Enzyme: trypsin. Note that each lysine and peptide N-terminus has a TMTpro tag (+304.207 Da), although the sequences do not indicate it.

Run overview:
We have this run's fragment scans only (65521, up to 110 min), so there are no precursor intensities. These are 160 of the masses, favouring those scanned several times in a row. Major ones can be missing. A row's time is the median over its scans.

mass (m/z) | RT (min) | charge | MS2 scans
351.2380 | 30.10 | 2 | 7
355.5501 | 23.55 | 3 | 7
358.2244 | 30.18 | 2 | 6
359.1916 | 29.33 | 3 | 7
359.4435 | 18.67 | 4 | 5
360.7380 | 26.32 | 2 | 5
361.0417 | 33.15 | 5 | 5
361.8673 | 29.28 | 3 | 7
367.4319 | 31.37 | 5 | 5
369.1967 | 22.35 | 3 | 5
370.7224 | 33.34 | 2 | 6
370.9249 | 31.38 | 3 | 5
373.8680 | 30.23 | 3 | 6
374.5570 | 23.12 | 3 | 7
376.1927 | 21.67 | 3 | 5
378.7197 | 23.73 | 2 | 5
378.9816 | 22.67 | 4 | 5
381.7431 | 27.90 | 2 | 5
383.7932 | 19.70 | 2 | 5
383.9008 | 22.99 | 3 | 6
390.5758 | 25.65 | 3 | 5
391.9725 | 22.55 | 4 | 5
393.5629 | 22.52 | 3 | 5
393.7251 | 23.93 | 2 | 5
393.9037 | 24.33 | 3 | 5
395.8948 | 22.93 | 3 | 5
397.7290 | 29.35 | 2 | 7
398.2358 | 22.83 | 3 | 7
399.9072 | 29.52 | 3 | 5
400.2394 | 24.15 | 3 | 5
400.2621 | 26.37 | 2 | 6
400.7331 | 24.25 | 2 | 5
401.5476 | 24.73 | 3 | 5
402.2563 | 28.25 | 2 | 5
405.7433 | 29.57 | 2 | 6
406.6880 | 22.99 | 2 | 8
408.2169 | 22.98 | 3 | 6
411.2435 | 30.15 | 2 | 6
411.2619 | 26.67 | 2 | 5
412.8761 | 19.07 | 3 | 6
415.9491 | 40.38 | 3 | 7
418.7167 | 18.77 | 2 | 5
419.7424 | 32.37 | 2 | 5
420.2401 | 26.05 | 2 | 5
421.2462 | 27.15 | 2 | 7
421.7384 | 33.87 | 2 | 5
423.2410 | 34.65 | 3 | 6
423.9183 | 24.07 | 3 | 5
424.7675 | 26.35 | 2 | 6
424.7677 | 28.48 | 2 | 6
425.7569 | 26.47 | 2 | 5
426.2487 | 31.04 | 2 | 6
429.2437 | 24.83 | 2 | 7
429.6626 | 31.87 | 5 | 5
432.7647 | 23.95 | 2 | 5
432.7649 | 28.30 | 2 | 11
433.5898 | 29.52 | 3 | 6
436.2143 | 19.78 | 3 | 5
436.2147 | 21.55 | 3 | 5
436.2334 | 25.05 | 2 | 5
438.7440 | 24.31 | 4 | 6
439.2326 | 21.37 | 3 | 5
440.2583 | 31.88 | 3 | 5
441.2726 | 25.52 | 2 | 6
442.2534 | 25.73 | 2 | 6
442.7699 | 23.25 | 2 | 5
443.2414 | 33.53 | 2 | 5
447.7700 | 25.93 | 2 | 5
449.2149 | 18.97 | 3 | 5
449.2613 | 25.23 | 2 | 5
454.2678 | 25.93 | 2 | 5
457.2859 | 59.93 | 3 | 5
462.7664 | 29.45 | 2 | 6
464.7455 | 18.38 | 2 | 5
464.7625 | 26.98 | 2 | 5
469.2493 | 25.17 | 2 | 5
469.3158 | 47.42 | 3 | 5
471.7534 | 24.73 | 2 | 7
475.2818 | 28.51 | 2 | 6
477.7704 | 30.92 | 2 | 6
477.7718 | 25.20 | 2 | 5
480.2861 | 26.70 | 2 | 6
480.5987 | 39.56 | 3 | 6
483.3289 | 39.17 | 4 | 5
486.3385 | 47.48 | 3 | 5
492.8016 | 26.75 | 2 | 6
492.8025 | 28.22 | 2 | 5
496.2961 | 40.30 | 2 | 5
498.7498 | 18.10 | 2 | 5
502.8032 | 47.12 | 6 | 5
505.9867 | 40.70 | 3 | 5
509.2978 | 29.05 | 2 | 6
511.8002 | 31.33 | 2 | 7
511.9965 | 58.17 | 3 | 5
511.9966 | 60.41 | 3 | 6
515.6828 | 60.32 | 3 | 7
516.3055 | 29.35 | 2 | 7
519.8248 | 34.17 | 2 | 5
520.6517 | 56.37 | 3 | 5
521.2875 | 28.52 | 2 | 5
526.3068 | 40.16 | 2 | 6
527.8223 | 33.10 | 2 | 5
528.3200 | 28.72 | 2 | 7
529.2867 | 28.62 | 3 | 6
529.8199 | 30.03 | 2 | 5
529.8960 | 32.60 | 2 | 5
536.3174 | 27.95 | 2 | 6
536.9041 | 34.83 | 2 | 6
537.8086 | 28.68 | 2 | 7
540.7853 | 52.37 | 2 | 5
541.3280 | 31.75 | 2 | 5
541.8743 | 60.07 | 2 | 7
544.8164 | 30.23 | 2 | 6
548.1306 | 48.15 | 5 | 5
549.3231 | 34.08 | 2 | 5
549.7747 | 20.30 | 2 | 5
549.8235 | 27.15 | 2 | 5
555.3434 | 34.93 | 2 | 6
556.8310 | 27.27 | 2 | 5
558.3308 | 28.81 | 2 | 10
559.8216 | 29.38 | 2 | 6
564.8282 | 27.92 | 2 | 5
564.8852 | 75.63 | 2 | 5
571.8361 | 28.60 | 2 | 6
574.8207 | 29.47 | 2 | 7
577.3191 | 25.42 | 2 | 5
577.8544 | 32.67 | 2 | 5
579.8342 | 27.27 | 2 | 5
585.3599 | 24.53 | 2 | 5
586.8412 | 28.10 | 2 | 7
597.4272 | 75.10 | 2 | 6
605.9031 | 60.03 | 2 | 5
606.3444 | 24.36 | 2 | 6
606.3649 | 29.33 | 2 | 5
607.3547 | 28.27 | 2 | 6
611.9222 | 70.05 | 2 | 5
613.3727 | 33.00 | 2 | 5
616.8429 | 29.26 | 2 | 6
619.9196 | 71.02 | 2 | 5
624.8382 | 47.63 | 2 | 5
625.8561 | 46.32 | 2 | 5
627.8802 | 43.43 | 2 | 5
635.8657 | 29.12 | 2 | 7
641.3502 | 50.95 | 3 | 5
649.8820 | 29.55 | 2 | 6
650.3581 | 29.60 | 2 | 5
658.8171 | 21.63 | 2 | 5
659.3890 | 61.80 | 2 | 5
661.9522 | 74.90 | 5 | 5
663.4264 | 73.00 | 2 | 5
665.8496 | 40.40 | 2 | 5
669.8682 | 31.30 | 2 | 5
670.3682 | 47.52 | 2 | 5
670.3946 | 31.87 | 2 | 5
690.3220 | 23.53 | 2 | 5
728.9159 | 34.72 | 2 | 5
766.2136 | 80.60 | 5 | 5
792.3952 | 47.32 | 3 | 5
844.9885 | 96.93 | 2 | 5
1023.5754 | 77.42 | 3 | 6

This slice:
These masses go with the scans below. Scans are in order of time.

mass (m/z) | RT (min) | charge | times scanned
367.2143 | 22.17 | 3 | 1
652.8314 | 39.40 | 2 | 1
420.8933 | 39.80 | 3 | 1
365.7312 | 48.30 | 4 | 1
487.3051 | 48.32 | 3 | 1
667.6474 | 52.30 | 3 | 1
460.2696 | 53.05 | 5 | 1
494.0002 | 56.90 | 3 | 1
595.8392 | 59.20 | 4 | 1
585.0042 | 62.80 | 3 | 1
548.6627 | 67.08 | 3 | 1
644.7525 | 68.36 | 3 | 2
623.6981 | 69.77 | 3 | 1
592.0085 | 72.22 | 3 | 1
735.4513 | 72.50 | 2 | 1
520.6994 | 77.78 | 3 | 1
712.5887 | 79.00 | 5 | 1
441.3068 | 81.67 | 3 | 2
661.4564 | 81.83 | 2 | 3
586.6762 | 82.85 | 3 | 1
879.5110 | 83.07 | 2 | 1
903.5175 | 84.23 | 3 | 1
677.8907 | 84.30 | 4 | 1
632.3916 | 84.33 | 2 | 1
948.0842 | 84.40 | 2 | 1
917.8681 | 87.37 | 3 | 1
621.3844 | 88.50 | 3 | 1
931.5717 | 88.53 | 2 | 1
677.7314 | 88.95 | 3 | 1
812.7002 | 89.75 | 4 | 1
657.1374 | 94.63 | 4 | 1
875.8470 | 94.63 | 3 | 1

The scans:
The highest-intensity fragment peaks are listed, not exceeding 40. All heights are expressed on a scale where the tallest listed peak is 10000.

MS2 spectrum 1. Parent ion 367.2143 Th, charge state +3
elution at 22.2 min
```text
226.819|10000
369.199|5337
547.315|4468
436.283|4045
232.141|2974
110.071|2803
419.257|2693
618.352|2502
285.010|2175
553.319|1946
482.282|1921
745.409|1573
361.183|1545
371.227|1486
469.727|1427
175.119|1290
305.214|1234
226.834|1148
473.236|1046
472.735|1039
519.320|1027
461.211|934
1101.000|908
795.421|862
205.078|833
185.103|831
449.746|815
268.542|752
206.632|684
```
Proposed peptide: GGQALHGR
Posterior probability: 99%
What each peak is: 110.071 H immonium, 175.119 y1, 185.103 y3^2, 232.141 y2, 305.214 tag ion, 369.199 y3, 419.257 b2, 482.282 y4, 519.320 a3, 547.315 b3, 553.319 y5, 618.352 b4

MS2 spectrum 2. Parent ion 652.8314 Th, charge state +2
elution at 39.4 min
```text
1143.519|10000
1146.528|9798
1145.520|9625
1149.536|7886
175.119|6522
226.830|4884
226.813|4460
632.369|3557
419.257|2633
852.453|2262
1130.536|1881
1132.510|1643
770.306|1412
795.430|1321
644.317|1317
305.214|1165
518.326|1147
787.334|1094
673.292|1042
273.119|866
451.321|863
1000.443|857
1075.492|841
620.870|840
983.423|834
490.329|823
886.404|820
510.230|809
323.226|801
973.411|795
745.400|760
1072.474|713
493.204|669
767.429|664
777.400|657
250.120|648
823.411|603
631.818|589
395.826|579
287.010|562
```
Proposed peptide: NVNYGYDR
Posterior probability: 99%
What each peak is: 175.119 y1, 273.119 y2-17, 305.214 tag ion, 419.257 b1, 490.329 a2, 493.204 y4-17, 510.230 y4, 518.326 b2, 632.369 b3, 644.317 precursor-17^2, 673.292 y5, 770.306 y6-17, 787.334 y6, 795.430 b4, 852.453 b5, 886.404 y7, 1130.536 b7

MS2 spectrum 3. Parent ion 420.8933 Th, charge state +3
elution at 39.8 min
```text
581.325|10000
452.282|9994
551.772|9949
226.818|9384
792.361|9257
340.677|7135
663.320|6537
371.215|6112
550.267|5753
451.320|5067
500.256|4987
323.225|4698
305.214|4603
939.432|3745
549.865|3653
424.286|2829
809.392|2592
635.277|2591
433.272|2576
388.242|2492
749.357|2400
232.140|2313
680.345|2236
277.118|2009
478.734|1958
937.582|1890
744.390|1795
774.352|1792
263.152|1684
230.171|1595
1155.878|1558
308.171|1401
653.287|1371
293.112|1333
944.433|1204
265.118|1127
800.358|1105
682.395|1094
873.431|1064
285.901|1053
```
Proposed peptide: FEYEGRR
Posterior probability: 60%
What each peak is: 265.118 internal EY-28, 293.112 internal EY, 305.214 tag ion, 340.677 y5^2, 371.215 y3-17, 388.242 y3, 424.286 a1, 452.282 b1, 500.256 y4-17, 581.325 b2, 663.320 y5-17, 680.345 y5, 744.390 b3, 792.361 y6-17, 809.392 y6, 873.431 b4

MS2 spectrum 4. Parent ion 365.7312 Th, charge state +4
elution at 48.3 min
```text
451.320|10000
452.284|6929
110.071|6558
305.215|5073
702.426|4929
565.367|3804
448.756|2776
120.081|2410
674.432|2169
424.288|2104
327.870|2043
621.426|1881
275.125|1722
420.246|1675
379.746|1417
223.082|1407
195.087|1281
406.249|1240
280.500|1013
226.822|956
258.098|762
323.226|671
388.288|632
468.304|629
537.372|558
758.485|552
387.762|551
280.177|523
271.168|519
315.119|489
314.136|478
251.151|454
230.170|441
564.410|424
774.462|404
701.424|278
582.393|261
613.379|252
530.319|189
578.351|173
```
Proposed peptide: FLHHGIK
Posterior probability: 99%
What each peak is: 110.071 H immonium, 120.081 F immonium, 195.087 internal HG, 251.151 internal LH, 275.125 internal HH, 280.500 b4^3, 305.215 tag ion, 379.746 y4^2, 420.246 b4^2, 424.288 a1, 448.756 b5^2, 451.320 y1, 452.284 b1, 537.372 a2, 565.367 b2, 621.426 y3, 674.432 a3, 702.426 b3, 758.485 y4

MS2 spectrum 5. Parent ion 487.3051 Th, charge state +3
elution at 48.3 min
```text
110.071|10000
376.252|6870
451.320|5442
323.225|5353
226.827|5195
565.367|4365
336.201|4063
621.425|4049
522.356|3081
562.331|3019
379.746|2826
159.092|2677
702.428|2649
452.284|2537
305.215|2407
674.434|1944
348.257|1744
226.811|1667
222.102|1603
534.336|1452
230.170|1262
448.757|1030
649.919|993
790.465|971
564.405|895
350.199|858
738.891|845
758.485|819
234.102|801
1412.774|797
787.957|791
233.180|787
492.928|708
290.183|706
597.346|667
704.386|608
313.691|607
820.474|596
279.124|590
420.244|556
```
Same neutral mass as scan 4, in a different charge state and at about the same time. Shared peaks include that scan's b2, b3, b4^2, b5^2, y1, y3, y4 and y4^2.
Proposed peptide: FLHHGIK
Posterior probability: 99%
What each peak is: 110.071 H immonium, 305.215 tag ion, 379.746 y4^2, 420.244 b4^2, 448.757 b5^2, 451.320 y1, 452.284 b1, 564.405 y2, 565.367 b2, 621.425 y3, 674.434 a3, 702.428 b3, 758.485 y4

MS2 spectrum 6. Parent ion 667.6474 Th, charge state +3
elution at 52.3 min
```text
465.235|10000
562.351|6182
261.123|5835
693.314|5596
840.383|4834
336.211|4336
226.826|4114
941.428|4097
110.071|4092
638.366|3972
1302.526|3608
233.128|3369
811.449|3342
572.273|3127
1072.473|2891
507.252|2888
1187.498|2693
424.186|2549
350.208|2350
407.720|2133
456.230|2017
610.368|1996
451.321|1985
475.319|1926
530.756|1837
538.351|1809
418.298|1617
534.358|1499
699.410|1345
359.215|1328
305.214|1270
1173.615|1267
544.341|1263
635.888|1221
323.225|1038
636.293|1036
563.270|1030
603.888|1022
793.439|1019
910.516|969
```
Proposed peptide: LGSHN[+0.9840]DMTFGEGTSSR
Posterior probability: 99%
What each peak is: 110.071 H immonium, 305.214 tag ion, 350.208 b4^2, 407.720 b5^2, 418.298 b1, 456.230 b6-18^2, 465.235 b6^2, 475.319 b2, 507.252 y5, 530.756 b7^2, 534.358 a3, 544.341 b3-18, 562.351 b3, 572.273 b8-18^2, 636.293 y6, 693.314 y7, 699.410 b4, 840.383 y8, 941.428 y9, 1072.473 y10, 1187.498 y11, 1302.526 y12

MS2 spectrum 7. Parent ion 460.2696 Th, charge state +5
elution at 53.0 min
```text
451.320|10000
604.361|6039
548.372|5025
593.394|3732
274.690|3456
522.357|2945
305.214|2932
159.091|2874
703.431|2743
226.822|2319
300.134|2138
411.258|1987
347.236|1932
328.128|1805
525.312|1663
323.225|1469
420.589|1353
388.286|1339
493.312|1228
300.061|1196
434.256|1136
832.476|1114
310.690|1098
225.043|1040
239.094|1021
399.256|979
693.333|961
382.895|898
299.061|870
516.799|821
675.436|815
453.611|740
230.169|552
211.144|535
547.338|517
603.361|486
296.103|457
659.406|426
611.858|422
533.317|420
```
Proposed peptide: unidentified

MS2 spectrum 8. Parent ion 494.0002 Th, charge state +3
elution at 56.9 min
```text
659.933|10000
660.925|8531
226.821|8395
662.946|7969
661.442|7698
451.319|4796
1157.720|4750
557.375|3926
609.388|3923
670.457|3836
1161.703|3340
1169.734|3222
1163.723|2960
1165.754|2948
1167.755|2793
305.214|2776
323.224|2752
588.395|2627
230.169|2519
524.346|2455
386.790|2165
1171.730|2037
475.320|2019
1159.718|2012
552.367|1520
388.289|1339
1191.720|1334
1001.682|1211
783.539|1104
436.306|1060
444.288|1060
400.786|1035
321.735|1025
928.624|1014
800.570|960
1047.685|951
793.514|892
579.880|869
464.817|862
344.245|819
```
Proposed peptide: RLILAGTK
Posterior probability: 99%
What each peak is: 305.214 tag ion, 344.245 b3^2, 400.786 b4^2, 436.306 b5^2, 451.319 y1, 464.817 b6^2, 552.367 y2, 557.375 b2-17, 609.388 y3, 670.457 b3-17, 783.539 b4-17, 793.514 y5, 800.570 b4, 928.624 b6

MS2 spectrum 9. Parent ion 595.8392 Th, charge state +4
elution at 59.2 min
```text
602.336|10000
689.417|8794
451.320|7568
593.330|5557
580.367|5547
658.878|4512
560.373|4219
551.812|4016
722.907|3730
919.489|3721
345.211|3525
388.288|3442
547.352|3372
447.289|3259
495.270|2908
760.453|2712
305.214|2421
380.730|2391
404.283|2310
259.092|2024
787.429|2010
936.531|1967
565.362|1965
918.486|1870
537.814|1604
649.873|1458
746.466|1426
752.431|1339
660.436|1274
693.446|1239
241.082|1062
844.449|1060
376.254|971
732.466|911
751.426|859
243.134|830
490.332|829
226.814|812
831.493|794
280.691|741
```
Proposed peptide: DRPSGTAITLQENLEK
Posterior probability: 99%
What each peak is: 243.134 internal LE, 305.214 tag ion, 451.320 y1, 495.270 b7^2, 551.812 b8^2, 580.367 y2, 593.330 b9-18^2, 602.336 b9^2, 649.873 b10-18^2, 658.878 b10^2, 693.446 y3, 722.907 b11^2, 787.429 b12^2, 844.449 b13^2, 936.531 y5

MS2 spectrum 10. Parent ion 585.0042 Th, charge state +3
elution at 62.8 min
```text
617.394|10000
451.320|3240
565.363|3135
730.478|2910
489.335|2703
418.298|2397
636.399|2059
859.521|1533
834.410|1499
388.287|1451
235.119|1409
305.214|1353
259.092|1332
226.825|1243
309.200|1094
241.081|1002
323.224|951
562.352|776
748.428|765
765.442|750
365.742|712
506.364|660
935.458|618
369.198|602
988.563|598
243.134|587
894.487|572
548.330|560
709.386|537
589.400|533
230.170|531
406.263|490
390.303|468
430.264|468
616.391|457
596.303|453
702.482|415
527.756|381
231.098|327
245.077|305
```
Proposed peptide: IAQIEEEANK
Posterior probability: 99%
What each peak is: 231.098 internal EE-28, 241.081 internal EE-18, 243.134 internal IE, 259.092 internal EE, 305.214 tag ion, 390.303 a1, 418.298 b1, 451.320 y1, 489.335 b2, 565.363 y2, 589.400 a3, 617.394 b3, 636.399 y3, 702.482 a4, 730.478 b4, 765.442 y4, 859.521 b5, 894.487 y5, 988.563 b6

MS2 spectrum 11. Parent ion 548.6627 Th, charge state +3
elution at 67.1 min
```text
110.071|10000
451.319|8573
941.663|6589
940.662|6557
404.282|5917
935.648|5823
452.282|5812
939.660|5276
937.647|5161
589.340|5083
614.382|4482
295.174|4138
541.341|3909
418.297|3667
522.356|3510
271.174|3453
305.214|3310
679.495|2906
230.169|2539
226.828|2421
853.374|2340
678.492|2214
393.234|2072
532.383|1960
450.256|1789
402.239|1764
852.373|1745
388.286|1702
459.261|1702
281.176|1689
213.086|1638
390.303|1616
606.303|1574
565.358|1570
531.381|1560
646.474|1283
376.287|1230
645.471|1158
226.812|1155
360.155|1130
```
Proposed peptide: FHLTNIYK
Posterior probability: 99%
What each peak is: 110.071 H immonium, 295.174 b2^2, 305.214 tag ion, 393.234 b4-18^2, 402.239 b4^2, 450.256 b5-18^2, 451.319 y1, 452.282 b1, 459.261 b5^2, 589.340 b2, 614.382 y2

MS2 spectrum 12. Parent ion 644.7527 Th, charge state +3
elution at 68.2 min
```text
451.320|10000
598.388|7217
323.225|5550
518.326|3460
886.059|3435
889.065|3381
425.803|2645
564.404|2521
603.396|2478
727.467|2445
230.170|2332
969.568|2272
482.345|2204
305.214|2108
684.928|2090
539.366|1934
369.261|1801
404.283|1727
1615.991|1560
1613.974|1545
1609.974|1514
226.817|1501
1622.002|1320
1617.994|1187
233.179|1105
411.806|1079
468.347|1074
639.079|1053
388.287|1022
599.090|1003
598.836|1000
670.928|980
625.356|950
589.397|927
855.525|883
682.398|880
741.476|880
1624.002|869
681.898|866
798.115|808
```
Proposed peptide: KLINQYLK
Posterior probability: 99%
What each peak is: 305.214 tag ion, 369.261 b1^2, 425.803 b2^2, 451.320 y1, 482.345 b3^2, 539.366 b4^2, 564.404 y2, 603.396 b5^2, 639.079 precursor-17^3, 684.928 b6^2, 727.467 y3, 741.476 b7^2, 855.525 y4, 969.568 y5

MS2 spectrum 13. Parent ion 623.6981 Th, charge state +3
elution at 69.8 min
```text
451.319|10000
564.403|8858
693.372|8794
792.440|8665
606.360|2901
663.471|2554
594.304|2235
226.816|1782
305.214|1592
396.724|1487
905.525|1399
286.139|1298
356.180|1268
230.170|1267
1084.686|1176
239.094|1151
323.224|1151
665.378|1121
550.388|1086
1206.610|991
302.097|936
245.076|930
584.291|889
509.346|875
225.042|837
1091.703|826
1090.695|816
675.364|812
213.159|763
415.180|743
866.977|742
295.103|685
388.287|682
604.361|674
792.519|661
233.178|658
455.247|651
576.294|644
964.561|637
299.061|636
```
Proposed peptide: SDSVVLGDEVIK
Posterior probability: 99%
What each peak is: 213.159 internal VL, 245.076 internal DE, 286.139 internal LGD, 302.097 internal GDE, 305.214 tag ion, 415.180 internal LGDE, 451.319 y1, 564.403 y2, 576.294 b3-18, 594.304 b3, 663.471 y3, 665.378 a4, 675.364 b4-18, 693.372 b4, 792.440 b5, 792.519 y4, 905.525 b6, 964.561 y6, 1206.610 b9

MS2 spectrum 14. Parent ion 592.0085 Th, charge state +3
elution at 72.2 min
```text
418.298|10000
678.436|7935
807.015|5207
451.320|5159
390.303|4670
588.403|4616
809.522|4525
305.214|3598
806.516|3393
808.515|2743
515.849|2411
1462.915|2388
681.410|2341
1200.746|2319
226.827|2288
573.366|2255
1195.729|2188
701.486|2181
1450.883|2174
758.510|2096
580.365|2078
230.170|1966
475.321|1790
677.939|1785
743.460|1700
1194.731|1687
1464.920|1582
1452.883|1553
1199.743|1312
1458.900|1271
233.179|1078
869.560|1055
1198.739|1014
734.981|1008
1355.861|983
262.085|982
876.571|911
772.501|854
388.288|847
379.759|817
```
Proposed peptide: GLLIGMGM[+15.9949]TEK
Posterior probability: 50%
Other candidates: GLLIGM[+15.9949]GMTEK 50%
Positional isomers that this scan does not fully resolve.
What each peak is, assuming the first: 305.214 tag ion, 451.320 y1, 475.321 b2, 580.365 y2, 588.403 b3, 681.410 y3, 701.486 b4, 758.510 b5

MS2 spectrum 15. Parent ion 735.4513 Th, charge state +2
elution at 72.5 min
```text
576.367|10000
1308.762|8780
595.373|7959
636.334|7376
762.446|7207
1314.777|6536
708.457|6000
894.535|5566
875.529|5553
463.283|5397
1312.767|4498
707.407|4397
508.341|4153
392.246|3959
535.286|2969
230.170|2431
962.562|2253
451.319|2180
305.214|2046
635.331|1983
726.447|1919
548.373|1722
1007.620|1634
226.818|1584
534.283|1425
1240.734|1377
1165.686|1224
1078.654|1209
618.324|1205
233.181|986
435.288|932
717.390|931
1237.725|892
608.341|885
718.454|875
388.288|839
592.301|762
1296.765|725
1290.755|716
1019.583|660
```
Proposed peptide: SALWLSGK
Posterior probability: 99%
What each peak is: 305.214 tag ion, 392.246 b1, 435.288 a2, 451.319 y1, 463.283 b2, 508.341 y2, 548.373 a3, 576.367 b3, 595.373 y3, 708.457 y4, 726.447 precursor-18^2, 762.446 b4, 875.529 b5, 894.535 y5, 962.562 b6, 1007.620 y6, 1019.583 b7, 1078.654 y7

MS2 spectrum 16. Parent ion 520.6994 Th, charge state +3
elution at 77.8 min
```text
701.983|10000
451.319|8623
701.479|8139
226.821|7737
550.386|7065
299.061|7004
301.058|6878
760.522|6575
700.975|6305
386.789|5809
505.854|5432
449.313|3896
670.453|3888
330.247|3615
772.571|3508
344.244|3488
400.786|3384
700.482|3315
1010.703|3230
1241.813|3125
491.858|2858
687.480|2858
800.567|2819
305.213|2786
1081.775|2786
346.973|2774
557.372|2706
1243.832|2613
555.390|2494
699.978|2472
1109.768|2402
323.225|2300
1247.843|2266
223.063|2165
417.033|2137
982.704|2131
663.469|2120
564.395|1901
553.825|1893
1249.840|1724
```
Proposed peptide: RLIIPLVK
Posterior probability: 99%
What each peak is: 305.213 tag ion, 344.244 b3^2, 400.786 b4^2, 449.313 b5^2, 451.319 y1, 505.854 b6^2, 550.386 y2, 555.390 b7^2, 557.372 b2-17, 663.469 y3, 670.453 b3-17, 687.480 b3, 760.522 y4, 772.571 a4, 800.567 b4, 982.704 a6, 1010.703 b6, 1081.775 a7, 1109.768 b7

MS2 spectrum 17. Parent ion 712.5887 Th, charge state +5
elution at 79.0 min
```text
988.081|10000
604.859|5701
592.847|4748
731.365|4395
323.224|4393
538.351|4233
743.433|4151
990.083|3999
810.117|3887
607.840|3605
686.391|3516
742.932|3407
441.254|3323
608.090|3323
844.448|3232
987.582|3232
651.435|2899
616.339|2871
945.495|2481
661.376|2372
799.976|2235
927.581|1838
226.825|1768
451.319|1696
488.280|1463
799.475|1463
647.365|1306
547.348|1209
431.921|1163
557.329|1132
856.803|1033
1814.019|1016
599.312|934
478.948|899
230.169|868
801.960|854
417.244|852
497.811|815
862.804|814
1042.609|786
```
Proposed peptide: none found

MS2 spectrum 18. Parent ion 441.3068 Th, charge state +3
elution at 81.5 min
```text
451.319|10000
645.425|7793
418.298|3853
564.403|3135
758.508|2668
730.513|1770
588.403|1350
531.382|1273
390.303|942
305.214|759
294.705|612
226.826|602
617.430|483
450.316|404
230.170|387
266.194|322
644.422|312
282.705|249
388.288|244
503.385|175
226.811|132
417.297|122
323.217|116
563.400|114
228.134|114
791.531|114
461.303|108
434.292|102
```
Proposed peptide: LIGGLIK
Posterior probability: 90%
Other candidates: ILGGLLK 5%
The I/L forms fit the peaks equally well.
What each peak is, assuming the first: 228.134 internal IGG, 282.705 y2^2, 305.214 tag ion, 390.303 a1, 418.298 b1, 434.292 y1-17, 451.319 y1, 503.385 a2, 531.382 b2, 564.403 y2, 588.403 b3, 617.430 a4, 645.425 b4, 730.513 a5, 758.508 b5, 791.531 y5

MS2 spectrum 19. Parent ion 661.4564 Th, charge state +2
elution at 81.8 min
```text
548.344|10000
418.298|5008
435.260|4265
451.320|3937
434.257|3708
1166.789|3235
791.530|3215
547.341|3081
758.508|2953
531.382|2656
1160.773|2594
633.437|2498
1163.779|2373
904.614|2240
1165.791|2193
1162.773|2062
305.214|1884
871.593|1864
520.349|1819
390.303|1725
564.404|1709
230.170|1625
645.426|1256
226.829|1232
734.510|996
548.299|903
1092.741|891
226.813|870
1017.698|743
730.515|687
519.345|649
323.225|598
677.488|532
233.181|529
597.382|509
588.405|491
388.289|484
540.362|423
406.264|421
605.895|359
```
The same neutral mass as scan 18, in a different charge state and at about the same time. The peaks in common include that scan's b1, b2, b3, b4, b5, y1, y2 and y5.
Proposed peptide: LIGGLIK
Posterior probability: 90%
Other candidates: ILGGLLK 5%
The I/L forms fit the peaks equally well.
What each peak is, assuming the first: 305.214 tag ion, 390.303 a1, 418.298 b1, 451.320 y1, 531.382 b2, 564.404 y2, 588.405 b3, 645.426 b4, 677.488 y3, 730.515 a5, 734.510 y4, 758.508 b5, 791.530 y5, 871.593 b6, 904.614 y6

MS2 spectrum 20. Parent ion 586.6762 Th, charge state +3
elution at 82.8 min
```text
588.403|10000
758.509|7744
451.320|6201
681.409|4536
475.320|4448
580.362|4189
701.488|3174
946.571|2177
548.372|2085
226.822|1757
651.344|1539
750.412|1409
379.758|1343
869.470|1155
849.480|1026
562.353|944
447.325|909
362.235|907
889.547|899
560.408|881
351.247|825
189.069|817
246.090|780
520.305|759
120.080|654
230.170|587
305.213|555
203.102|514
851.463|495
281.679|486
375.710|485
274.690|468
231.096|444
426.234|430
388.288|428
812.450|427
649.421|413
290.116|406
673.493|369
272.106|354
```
Proposed peptide: GLLIGMGMTEK
Posterior probability: 99%
What each peak is: 189.069 internal GM, 203.102 internal TE-28, 231.096 internal TE, 246.090 internal GMG, 272.106 internal GMT-18, 281.679 y2-18^2, 290.116 internal GMT, 305.213 tag ion, 362.235 b1, 426.234 y5-18^2, 447.325 a2, 451.320 y1, 475.320 b2, 560.408 a3, 562.353 y2-18, 580.362 y2, 588.403 b3, 673.493 a4, 681.409 y3, 701.488 b4, 758.509 b5, 812.450 y4, 851.463 y5-18, 869.470 y5, 889.547 b6, 946.571 b7

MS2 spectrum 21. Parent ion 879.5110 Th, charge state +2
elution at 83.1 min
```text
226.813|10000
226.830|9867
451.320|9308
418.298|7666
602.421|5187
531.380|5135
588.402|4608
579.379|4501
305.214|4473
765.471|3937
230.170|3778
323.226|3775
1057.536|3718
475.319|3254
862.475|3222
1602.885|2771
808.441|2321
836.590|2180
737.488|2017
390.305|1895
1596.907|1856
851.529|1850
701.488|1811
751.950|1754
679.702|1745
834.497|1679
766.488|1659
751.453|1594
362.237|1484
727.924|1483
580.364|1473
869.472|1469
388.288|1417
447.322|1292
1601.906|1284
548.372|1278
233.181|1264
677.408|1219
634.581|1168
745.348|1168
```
The same neutral mass as scan 20, at another charge and at about the same time. Recurring here: scan 20's b1, b2, b3, b4, y1, y2 and y5.
Proposed peptide: GLLIGMGMTEK
Posterior probability: 99%
What each peak is: 305.214 tag ion, 362.237 b1, 447.322 a2, 451.320 y1, 475.319 b2, 580.364 y2, 588.402 b3, 701.488 b4, 869.472 y5, 1057.536 y7

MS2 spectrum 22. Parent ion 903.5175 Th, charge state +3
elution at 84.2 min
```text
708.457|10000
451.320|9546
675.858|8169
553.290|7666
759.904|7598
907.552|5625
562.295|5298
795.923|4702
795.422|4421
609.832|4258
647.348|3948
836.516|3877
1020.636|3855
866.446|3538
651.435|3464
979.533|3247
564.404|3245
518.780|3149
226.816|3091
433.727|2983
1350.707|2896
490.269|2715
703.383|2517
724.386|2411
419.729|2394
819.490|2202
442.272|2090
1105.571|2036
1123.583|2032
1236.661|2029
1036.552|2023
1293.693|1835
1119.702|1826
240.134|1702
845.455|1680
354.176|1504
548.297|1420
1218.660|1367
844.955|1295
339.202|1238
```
Proposed peptide: HGGFYLGSIGGPAAVLAQGSIK
Posterior probability: 99%
What each peak is: 240.134 internal PAA, 339.202 internal PAAV, 433.727 b5^2, 442.272 b1, 451.320 y1, 490.269 b6^2, 518.780 b7^2, 553.290 b8-18^2, 562.295 b8^2, 564.404 y2, 609.832 b9-18^2, 647.348 b10^2, 651.435 y3, 675.858 b11^2, 703.383 b4, 708.457 y4, 724.386 b12^2, 759.904 b13^2, 795.422 b14^2, 795.923 b14^2 iso1, 819.490 y5-17, 836.516 y5, 844.955 b15^2, 845.455 b15^2 iso1, 866.446 b5, 907.552 y6, 979.533 b6, 1020.636 y7, 1036.552 b7, 1105.571 b8-18, 1119.702 y8, 1123.583 b8, 1218.660 b9-18, 1236.661 b9, 1293.693 b10, 1350.707 b11

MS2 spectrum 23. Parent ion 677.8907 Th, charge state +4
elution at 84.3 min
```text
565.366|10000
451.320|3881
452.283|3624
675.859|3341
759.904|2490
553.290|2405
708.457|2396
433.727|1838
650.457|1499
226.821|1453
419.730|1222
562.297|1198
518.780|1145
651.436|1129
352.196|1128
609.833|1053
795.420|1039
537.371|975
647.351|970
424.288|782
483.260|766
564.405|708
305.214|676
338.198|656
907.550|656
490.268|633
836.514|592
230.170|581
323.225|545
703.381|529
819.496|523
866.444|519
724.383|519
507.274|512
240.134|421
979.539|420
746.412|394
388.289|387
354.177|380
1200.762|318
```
The same neutral mass as scan 22, at another charge and at about the same time. The peaks in common include scan 22's b13^2, b14^2, y1, y2, y3, y4, y5 and y6.
Proposed peptide: HGGFYLGSIGGPAAVLAQGSIK
Posterior probability: 99%
What each peak is: 240.134 internal PAA, 305.214 tag ion, 352.196 b4^2, 433.727 b5^2, 451.320 y1, 452.283 internal PAAVL, 490.268 b6^2, 518.780 b7^2, 553.290 b8-18^2, 562.297 b8^2, 564.405 y2, 609.833 b9-18^2, 647.351 b10^2, 651.436 y3, 675.859 b11^2, 703.381 b4, 708.457 y4, 724.383 b12^2, 759.904 b13^2, 795.420 b14^2, 819.496 y5-17, 836.514 y5, 866.444 b5, 907.550 y6, 979.539 b6

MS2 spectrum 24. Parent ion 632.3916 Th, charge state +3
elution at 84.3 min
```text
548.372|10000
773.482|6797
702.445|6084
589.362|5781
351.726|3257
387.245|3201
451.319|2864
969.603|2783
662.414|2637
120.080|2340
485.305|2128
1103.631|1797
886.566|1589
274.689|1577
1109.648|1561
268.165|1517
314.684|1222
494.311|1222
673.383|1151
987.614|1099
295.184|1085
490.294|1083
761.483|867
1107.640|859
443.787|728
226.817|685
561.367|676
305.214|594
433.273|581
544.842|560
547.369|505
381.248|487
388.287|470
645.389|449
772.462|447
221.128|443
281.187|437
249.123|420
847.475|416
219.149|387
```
Proposed peptide: QGVLALTFVNPK
Posterior probability: 99%
What each peak is: 120.080 F immonium, 221.128 internal TF-28, 249.123 internal TF, 274.689 y2^2, 305.214 tag ion, 381.248 y4^2, 433.273 b1, 451.319 y1, 490.294 b2, 548.372 y2, 561.367 a3, 589.362 b3, 645.389 y3-17, 662.414 y3, 702.445 b4, 761.483 y4, 773.482 b5, 886.566 b6, 969.603 b7-18, 987.614 b7

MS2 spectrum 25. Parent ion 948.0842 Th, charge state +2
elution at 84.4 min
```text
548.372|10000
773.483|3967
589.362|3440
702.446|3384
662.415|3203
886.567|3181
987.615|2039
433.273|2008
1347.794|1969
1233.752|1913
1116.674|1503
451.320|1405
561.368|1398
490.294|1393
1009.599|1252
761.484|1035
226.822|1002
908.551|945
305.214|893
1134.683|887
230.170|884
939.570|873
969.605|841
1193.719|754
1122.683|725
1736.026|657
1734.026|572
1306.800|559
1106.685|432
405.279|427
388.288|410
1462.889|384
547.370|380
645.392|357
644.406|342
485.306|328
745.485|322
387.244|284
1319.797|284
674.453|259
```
The same neutral mass as scan 24, at another charge and at about the same time. The peaks in common include scan 24's b4, b5, b6, b7, y1, y2, y3 and y4.
Proposed peptide: QGVLALTFVNPK
Posterior probability: 99%
What each peak is: 305.214 tag ion, 405.279 a1, 433.273 b1, 451.320 y1, 490.294 b2, 548.372 y2, 561.368 a3, 589.362 b3, 644.406 y3-18, 645.392 y3-17, 662.415 y3, 674.453 a4, 702.446 b4, 745.485 a5, 761.484 y4, 773.483 b5, 886.567 b6, 908.551 y5, 939.570 precursor-17^2, 969.605 b7-18, 987.615 b7, 1009.599 y6, 1106.685 a8, 1116.674 b8-18, 1122.683 y7, 1134.683 b8, 1193.719 y8, 1233.752 b9, 1306.800 y9, 1319.797 a10, 1347.794 b10, 1462.889 y11

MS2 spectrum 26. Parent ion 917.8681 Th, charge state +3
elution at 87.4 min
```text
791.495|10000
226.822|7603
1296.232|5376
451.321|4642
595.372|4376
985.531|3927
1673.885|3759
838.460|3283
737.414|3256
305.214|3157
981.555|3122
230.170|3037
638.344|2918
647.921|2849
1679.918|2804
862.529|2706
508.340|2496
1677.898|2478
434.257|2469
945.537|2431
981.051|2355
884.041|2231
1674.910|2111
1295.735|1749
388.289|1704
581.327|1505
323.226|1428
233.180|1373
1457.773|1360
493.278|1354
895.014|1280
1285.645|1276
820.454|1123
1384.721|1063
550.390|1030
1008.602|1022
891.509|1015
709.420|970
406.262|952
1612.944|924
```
Proposed peptide: EFGVTFPLFDKAPVSGK
Posterior probability: 99%
What each peak is: 305.214 tag ion, 406.262 a1, 434.257 b1, 451.321 y1, 508.340 y2, 581.327 b2, 595.372 y3, 638.344 b3, 647.921 y7^2, 709.420 a4, 737.414 b4, 791.495 y5, 820.454 b5-18, 838.460 b5, 862.529 y6, 884.041 y11^2, 945.537 b11^2, 981.051 b12^2, 981.555 b12^2 iso1, 985.531 b6, 1457.773 b10

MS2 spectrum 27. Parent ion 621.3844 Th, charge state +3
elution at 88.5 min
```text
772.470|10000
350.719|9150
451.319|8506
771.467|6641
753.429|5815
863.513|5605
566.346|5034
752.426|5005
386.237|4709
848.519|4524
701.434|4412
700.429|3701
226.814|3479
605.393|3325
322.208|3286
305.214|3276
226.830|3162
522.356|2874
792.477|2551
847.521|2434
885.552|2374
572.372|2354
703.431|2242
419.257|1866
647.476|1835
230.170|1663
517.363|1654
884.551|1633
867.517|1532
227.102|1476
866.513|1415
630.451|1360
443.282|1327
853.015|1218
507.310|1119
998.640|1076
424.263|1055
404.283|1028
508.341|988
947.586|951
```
Proposed peptide: APVAGALLIWDK
Posterior probability: 99%
What each peak is: 305.214 tag ion, 451.319 y1, 566.346 y2, 572.372 b3, 700.429 b5, 752.426 y3, 771.467 b6, 884.551 b7

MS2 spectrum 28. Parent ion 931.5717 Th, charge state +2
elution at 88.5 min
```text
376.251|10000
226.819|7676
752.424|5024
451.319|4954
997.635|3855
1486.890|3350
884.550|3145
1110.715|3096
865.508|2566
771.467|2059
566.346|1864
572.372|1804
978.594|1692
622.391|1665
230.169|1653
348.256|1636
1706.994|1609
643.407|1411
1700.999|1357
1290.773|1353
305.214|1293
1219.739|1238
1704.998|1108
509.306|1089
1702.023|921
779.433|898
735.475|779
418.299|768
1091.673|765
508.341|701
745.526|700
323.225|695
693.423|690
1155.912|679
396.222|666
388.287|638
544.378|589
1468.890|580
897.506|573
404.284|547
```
The same neutral mass as scan 27, at another charge and at about the same time. Shared peaks include that scan's b3, b6, b7, y1, y2 and y3.
Proposed peptide: APVAGALLIWDK
Posterior probability: 99%
What each peak is: 305.214 tag ion, 348.256 a1, 376.251 b1, 396.222 internal PVAGA, 451.319 y1, 509.306 internal PVAGAL, 544.378 a3, 566.346 y2, 572.372 b3, 643.407 b4, 752.424 y3, 771.467 b6, 865.508 y4, 884.550 b7, 978.594 y5, 997.635 b8, 1091.673 y6, 1110.715 b9, 1219.739 y8, 1290.773 y9, 1468.890 y11-18, 1486.890 y11

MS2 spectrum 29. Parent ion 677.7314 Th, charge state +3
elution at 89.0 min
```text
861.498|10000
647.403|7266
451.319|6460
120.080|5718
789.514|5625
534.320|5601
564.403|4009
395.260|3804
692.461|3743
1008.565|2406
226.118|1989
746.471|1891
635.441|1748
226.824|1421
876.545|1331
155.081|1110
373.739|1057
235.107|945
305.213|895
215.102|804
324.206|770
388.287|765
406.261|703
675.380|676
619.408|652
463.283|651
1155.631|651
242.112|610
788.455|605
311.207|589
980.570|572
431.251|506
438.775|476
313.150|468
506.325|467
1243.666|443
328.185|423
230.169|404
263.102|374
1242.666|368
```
Proposed peptide: TGAIVDFFSPGALK
Posterior probability: 99%
What each peak is: 120.080 F immonium, 155.081 internal PG, 215.102 internal VD, 226.118 internal PGA, 235.107 internal FS, 242.112 internal SPG, 263.102 internal DF, 305.213 tag ion, 313.150 internal SPGA, 328.185 internal IVD, 395.260 y5^2, 406.261 b1, 438.775 y6^2, 451.319 y1, 463.283 b2, 506.325 a3, 534.320 b3, 564.403 y2, 619.408 a4, 635.441 y3, 647.403 b4, 692.461 y4, 746.471 b5, 789.514 y5, 861.498 b6, 876.545 y6, 980.570 a7, 1008.565 b7, 1155.631 b8, 1242.666 b9, 1243.666 b9 iso1

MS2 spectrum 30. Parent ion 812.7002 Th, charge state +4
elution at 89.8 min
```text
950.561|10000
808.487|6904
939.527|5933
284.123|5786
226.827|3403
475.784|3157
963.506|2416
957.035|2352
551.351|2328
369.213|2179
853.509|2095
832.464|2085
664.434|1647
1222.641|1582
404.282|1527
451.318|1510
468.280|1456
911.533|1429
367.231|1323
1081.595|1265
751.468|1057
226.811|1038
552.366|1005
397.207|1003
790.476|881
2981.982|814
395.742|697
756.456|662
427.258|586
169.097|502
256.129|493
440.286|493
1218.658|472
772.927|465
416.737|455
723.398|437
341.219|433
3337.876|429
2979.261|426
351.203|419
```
Proposed peptide: VFLSGMPADIPGTLVVQHMPPGFTK
Posterior probability: 99%
What each peak is: 169.097 internal PA, 256.129 internal PGT, 284.123 internal PAD, 341.219 y3-18^2, 369.213 internal IPGT, 397.207 internal PADI, 404.282 b1, 427.258 y5^2, 440.286 internal LVVQ, 451.318 y1, 468.280 internal PGTLV, 475.784 y6^2, 551.351 b2, 552.366 y2, 664.434 b3, 723.398 y10^2, 751.468 b4, 756.456 y4, 772.927 y11^2, 790.476 b5-18, 808.487 b5, 853.509 y5, 911.533 a6, 939.527 b6, 950.561 y6, 957.035 y15^2, 1081.595 y7, 1218.658 y8, 1222.641 b9

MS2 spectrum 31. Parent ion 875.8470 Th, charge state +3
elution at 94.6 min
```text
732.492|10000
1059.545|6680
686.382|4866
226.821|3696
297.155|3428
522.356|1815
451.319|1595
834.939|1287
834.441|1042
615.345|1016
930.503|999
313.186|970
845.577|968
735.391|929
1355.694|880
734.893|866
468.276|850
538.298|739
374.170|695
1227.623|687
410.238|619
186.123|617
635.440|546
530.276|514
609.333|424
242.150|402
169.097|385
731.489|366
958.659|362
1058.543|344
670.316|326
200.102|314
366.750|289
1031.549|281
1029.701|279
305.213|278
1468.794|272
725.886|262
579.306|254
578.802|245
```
Proposed peptide: YFAPFEPAQIQALIPLAK
Posterior probability: 99%
What each peak is: 169.097 internal AP, 200.102 internal AQ, 242.150 internal QI, 297.155 internal PAQ, 305.213 tag ion, 313.186 internal AQI, 366.750 y4^2, 374.170 internal PFE, 410.238 internal PAQI, 451.319 y1, 468.276 b1, 522.356 y2, 538.298 internal PAQIQ, 609.333 internal PAQIQA, 615.345 b2, 635.440 y3, 670.316 internal PFEPAQ, 686.382 b3, 732.492 y4, 845.577 y5, 930.503 b5, 958.659 y6, 1029.701 y7, 1031.549 a6, 1059.545 b6, 1355.694 b9

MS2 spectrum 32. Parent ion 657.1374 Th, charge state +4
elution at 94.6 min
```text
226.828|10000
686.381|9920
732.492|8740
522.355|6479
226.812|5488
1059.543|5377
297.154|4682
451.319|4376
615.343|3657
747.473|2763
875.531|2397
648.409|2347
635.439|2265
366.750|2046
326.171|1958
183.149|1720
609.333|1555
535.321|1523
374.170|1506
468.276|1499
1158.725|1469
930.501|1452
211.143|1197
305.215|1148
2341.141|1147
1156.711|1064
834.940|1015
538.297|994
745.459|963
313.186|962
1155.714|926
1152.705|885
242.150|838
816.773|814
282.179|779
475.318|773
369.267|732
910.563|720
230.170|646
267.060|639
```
The same neutral mass as scan 31, at another charge and at about the same time. The peaks in common include that scan's b3, b5, b6, y1, y2, y3, y4 and y4^2.
Proposed peptide: YFAPFEPAQIQALIPLAK
Posterior probability: 99%
What each peak is: 183.149 internal IP-28, 211.143 internal IP, 242.150 internal QI, 282.179 internal PLA, 297.154 internal PAQ, 305.215 tag ion, 313.186 internal AQI, 366.750 y4^2, 374.170 internal PFE, 451.319 y1, 468.276 b1, 522.355 y2, 538.297 internal PAQIQ, 609.333 internal PAQIQA, 615.343 b2, 635.439 y3, 686.381 b3, 732.492 y4, 930.501 b5, 1059.543 b6

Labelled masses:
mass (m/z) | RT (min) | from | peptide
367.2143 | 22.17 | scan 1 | GGQALHGR
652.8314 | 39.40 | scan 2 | NVNYGYDR
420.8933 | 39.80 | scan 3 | FEYEGRR (uncertain)
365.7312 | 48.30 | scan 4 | FLHHGIK
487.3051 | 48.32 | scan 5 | FLHHGIK
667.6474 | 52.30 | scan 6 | LGSHN[+0.9840]DMTFGEGTSSR
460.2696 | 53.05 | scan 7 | unknown
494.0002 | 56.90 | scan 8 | RLILAGTK
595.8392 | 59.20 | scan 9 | DRPSGTAITLQENLEK
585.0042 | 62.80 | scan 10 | IAQIEEEANK
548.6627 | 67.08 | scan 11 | FHLTNIYK
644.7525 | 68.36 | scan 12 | KLINQYLK
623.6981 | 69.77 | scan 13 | SDSVVLGDEVIK
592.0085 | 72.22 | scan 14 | GLLIGMGM[+15.9949]TEK (site uncertain)
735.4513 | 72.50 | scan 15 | SALWLSGK
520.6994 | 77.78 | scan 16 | RLIIPLVK
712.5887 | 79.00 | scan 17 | unknown
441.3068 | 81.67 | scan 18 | LIGGLIK
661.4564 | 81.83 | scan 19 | LIGGLIK
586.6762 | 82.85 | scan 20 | GLLIGMGMTEK
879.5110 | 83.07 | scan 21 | GLLIGMGMTEK
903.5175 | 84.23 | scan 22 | HGGFYLGSIGGPAAVLAQGSIK
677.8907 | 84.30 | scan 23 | HGGFYLGSIGGPAAVLAQGSIK
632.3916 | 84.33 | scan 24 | QGVLALTFVNPK
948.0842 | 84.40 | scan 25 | QGVLALTFVNPK
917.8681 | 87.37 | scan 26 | EFGVTFPLFDKAPVSGK
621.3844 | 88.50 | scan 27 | APVAGALLIWDK
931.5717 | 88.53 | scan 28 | APVAGALLIWDK
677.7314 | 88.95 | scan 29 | TGAIVDFFSPGALK
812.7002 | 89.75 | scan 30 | VFLSGMPADIPGTLVVQHMPPGFTK
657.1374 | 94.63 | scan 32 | YFAPFEPAQIQALIPLAK
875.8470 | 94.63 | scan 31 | YFAPFEPAQIQALIPLAK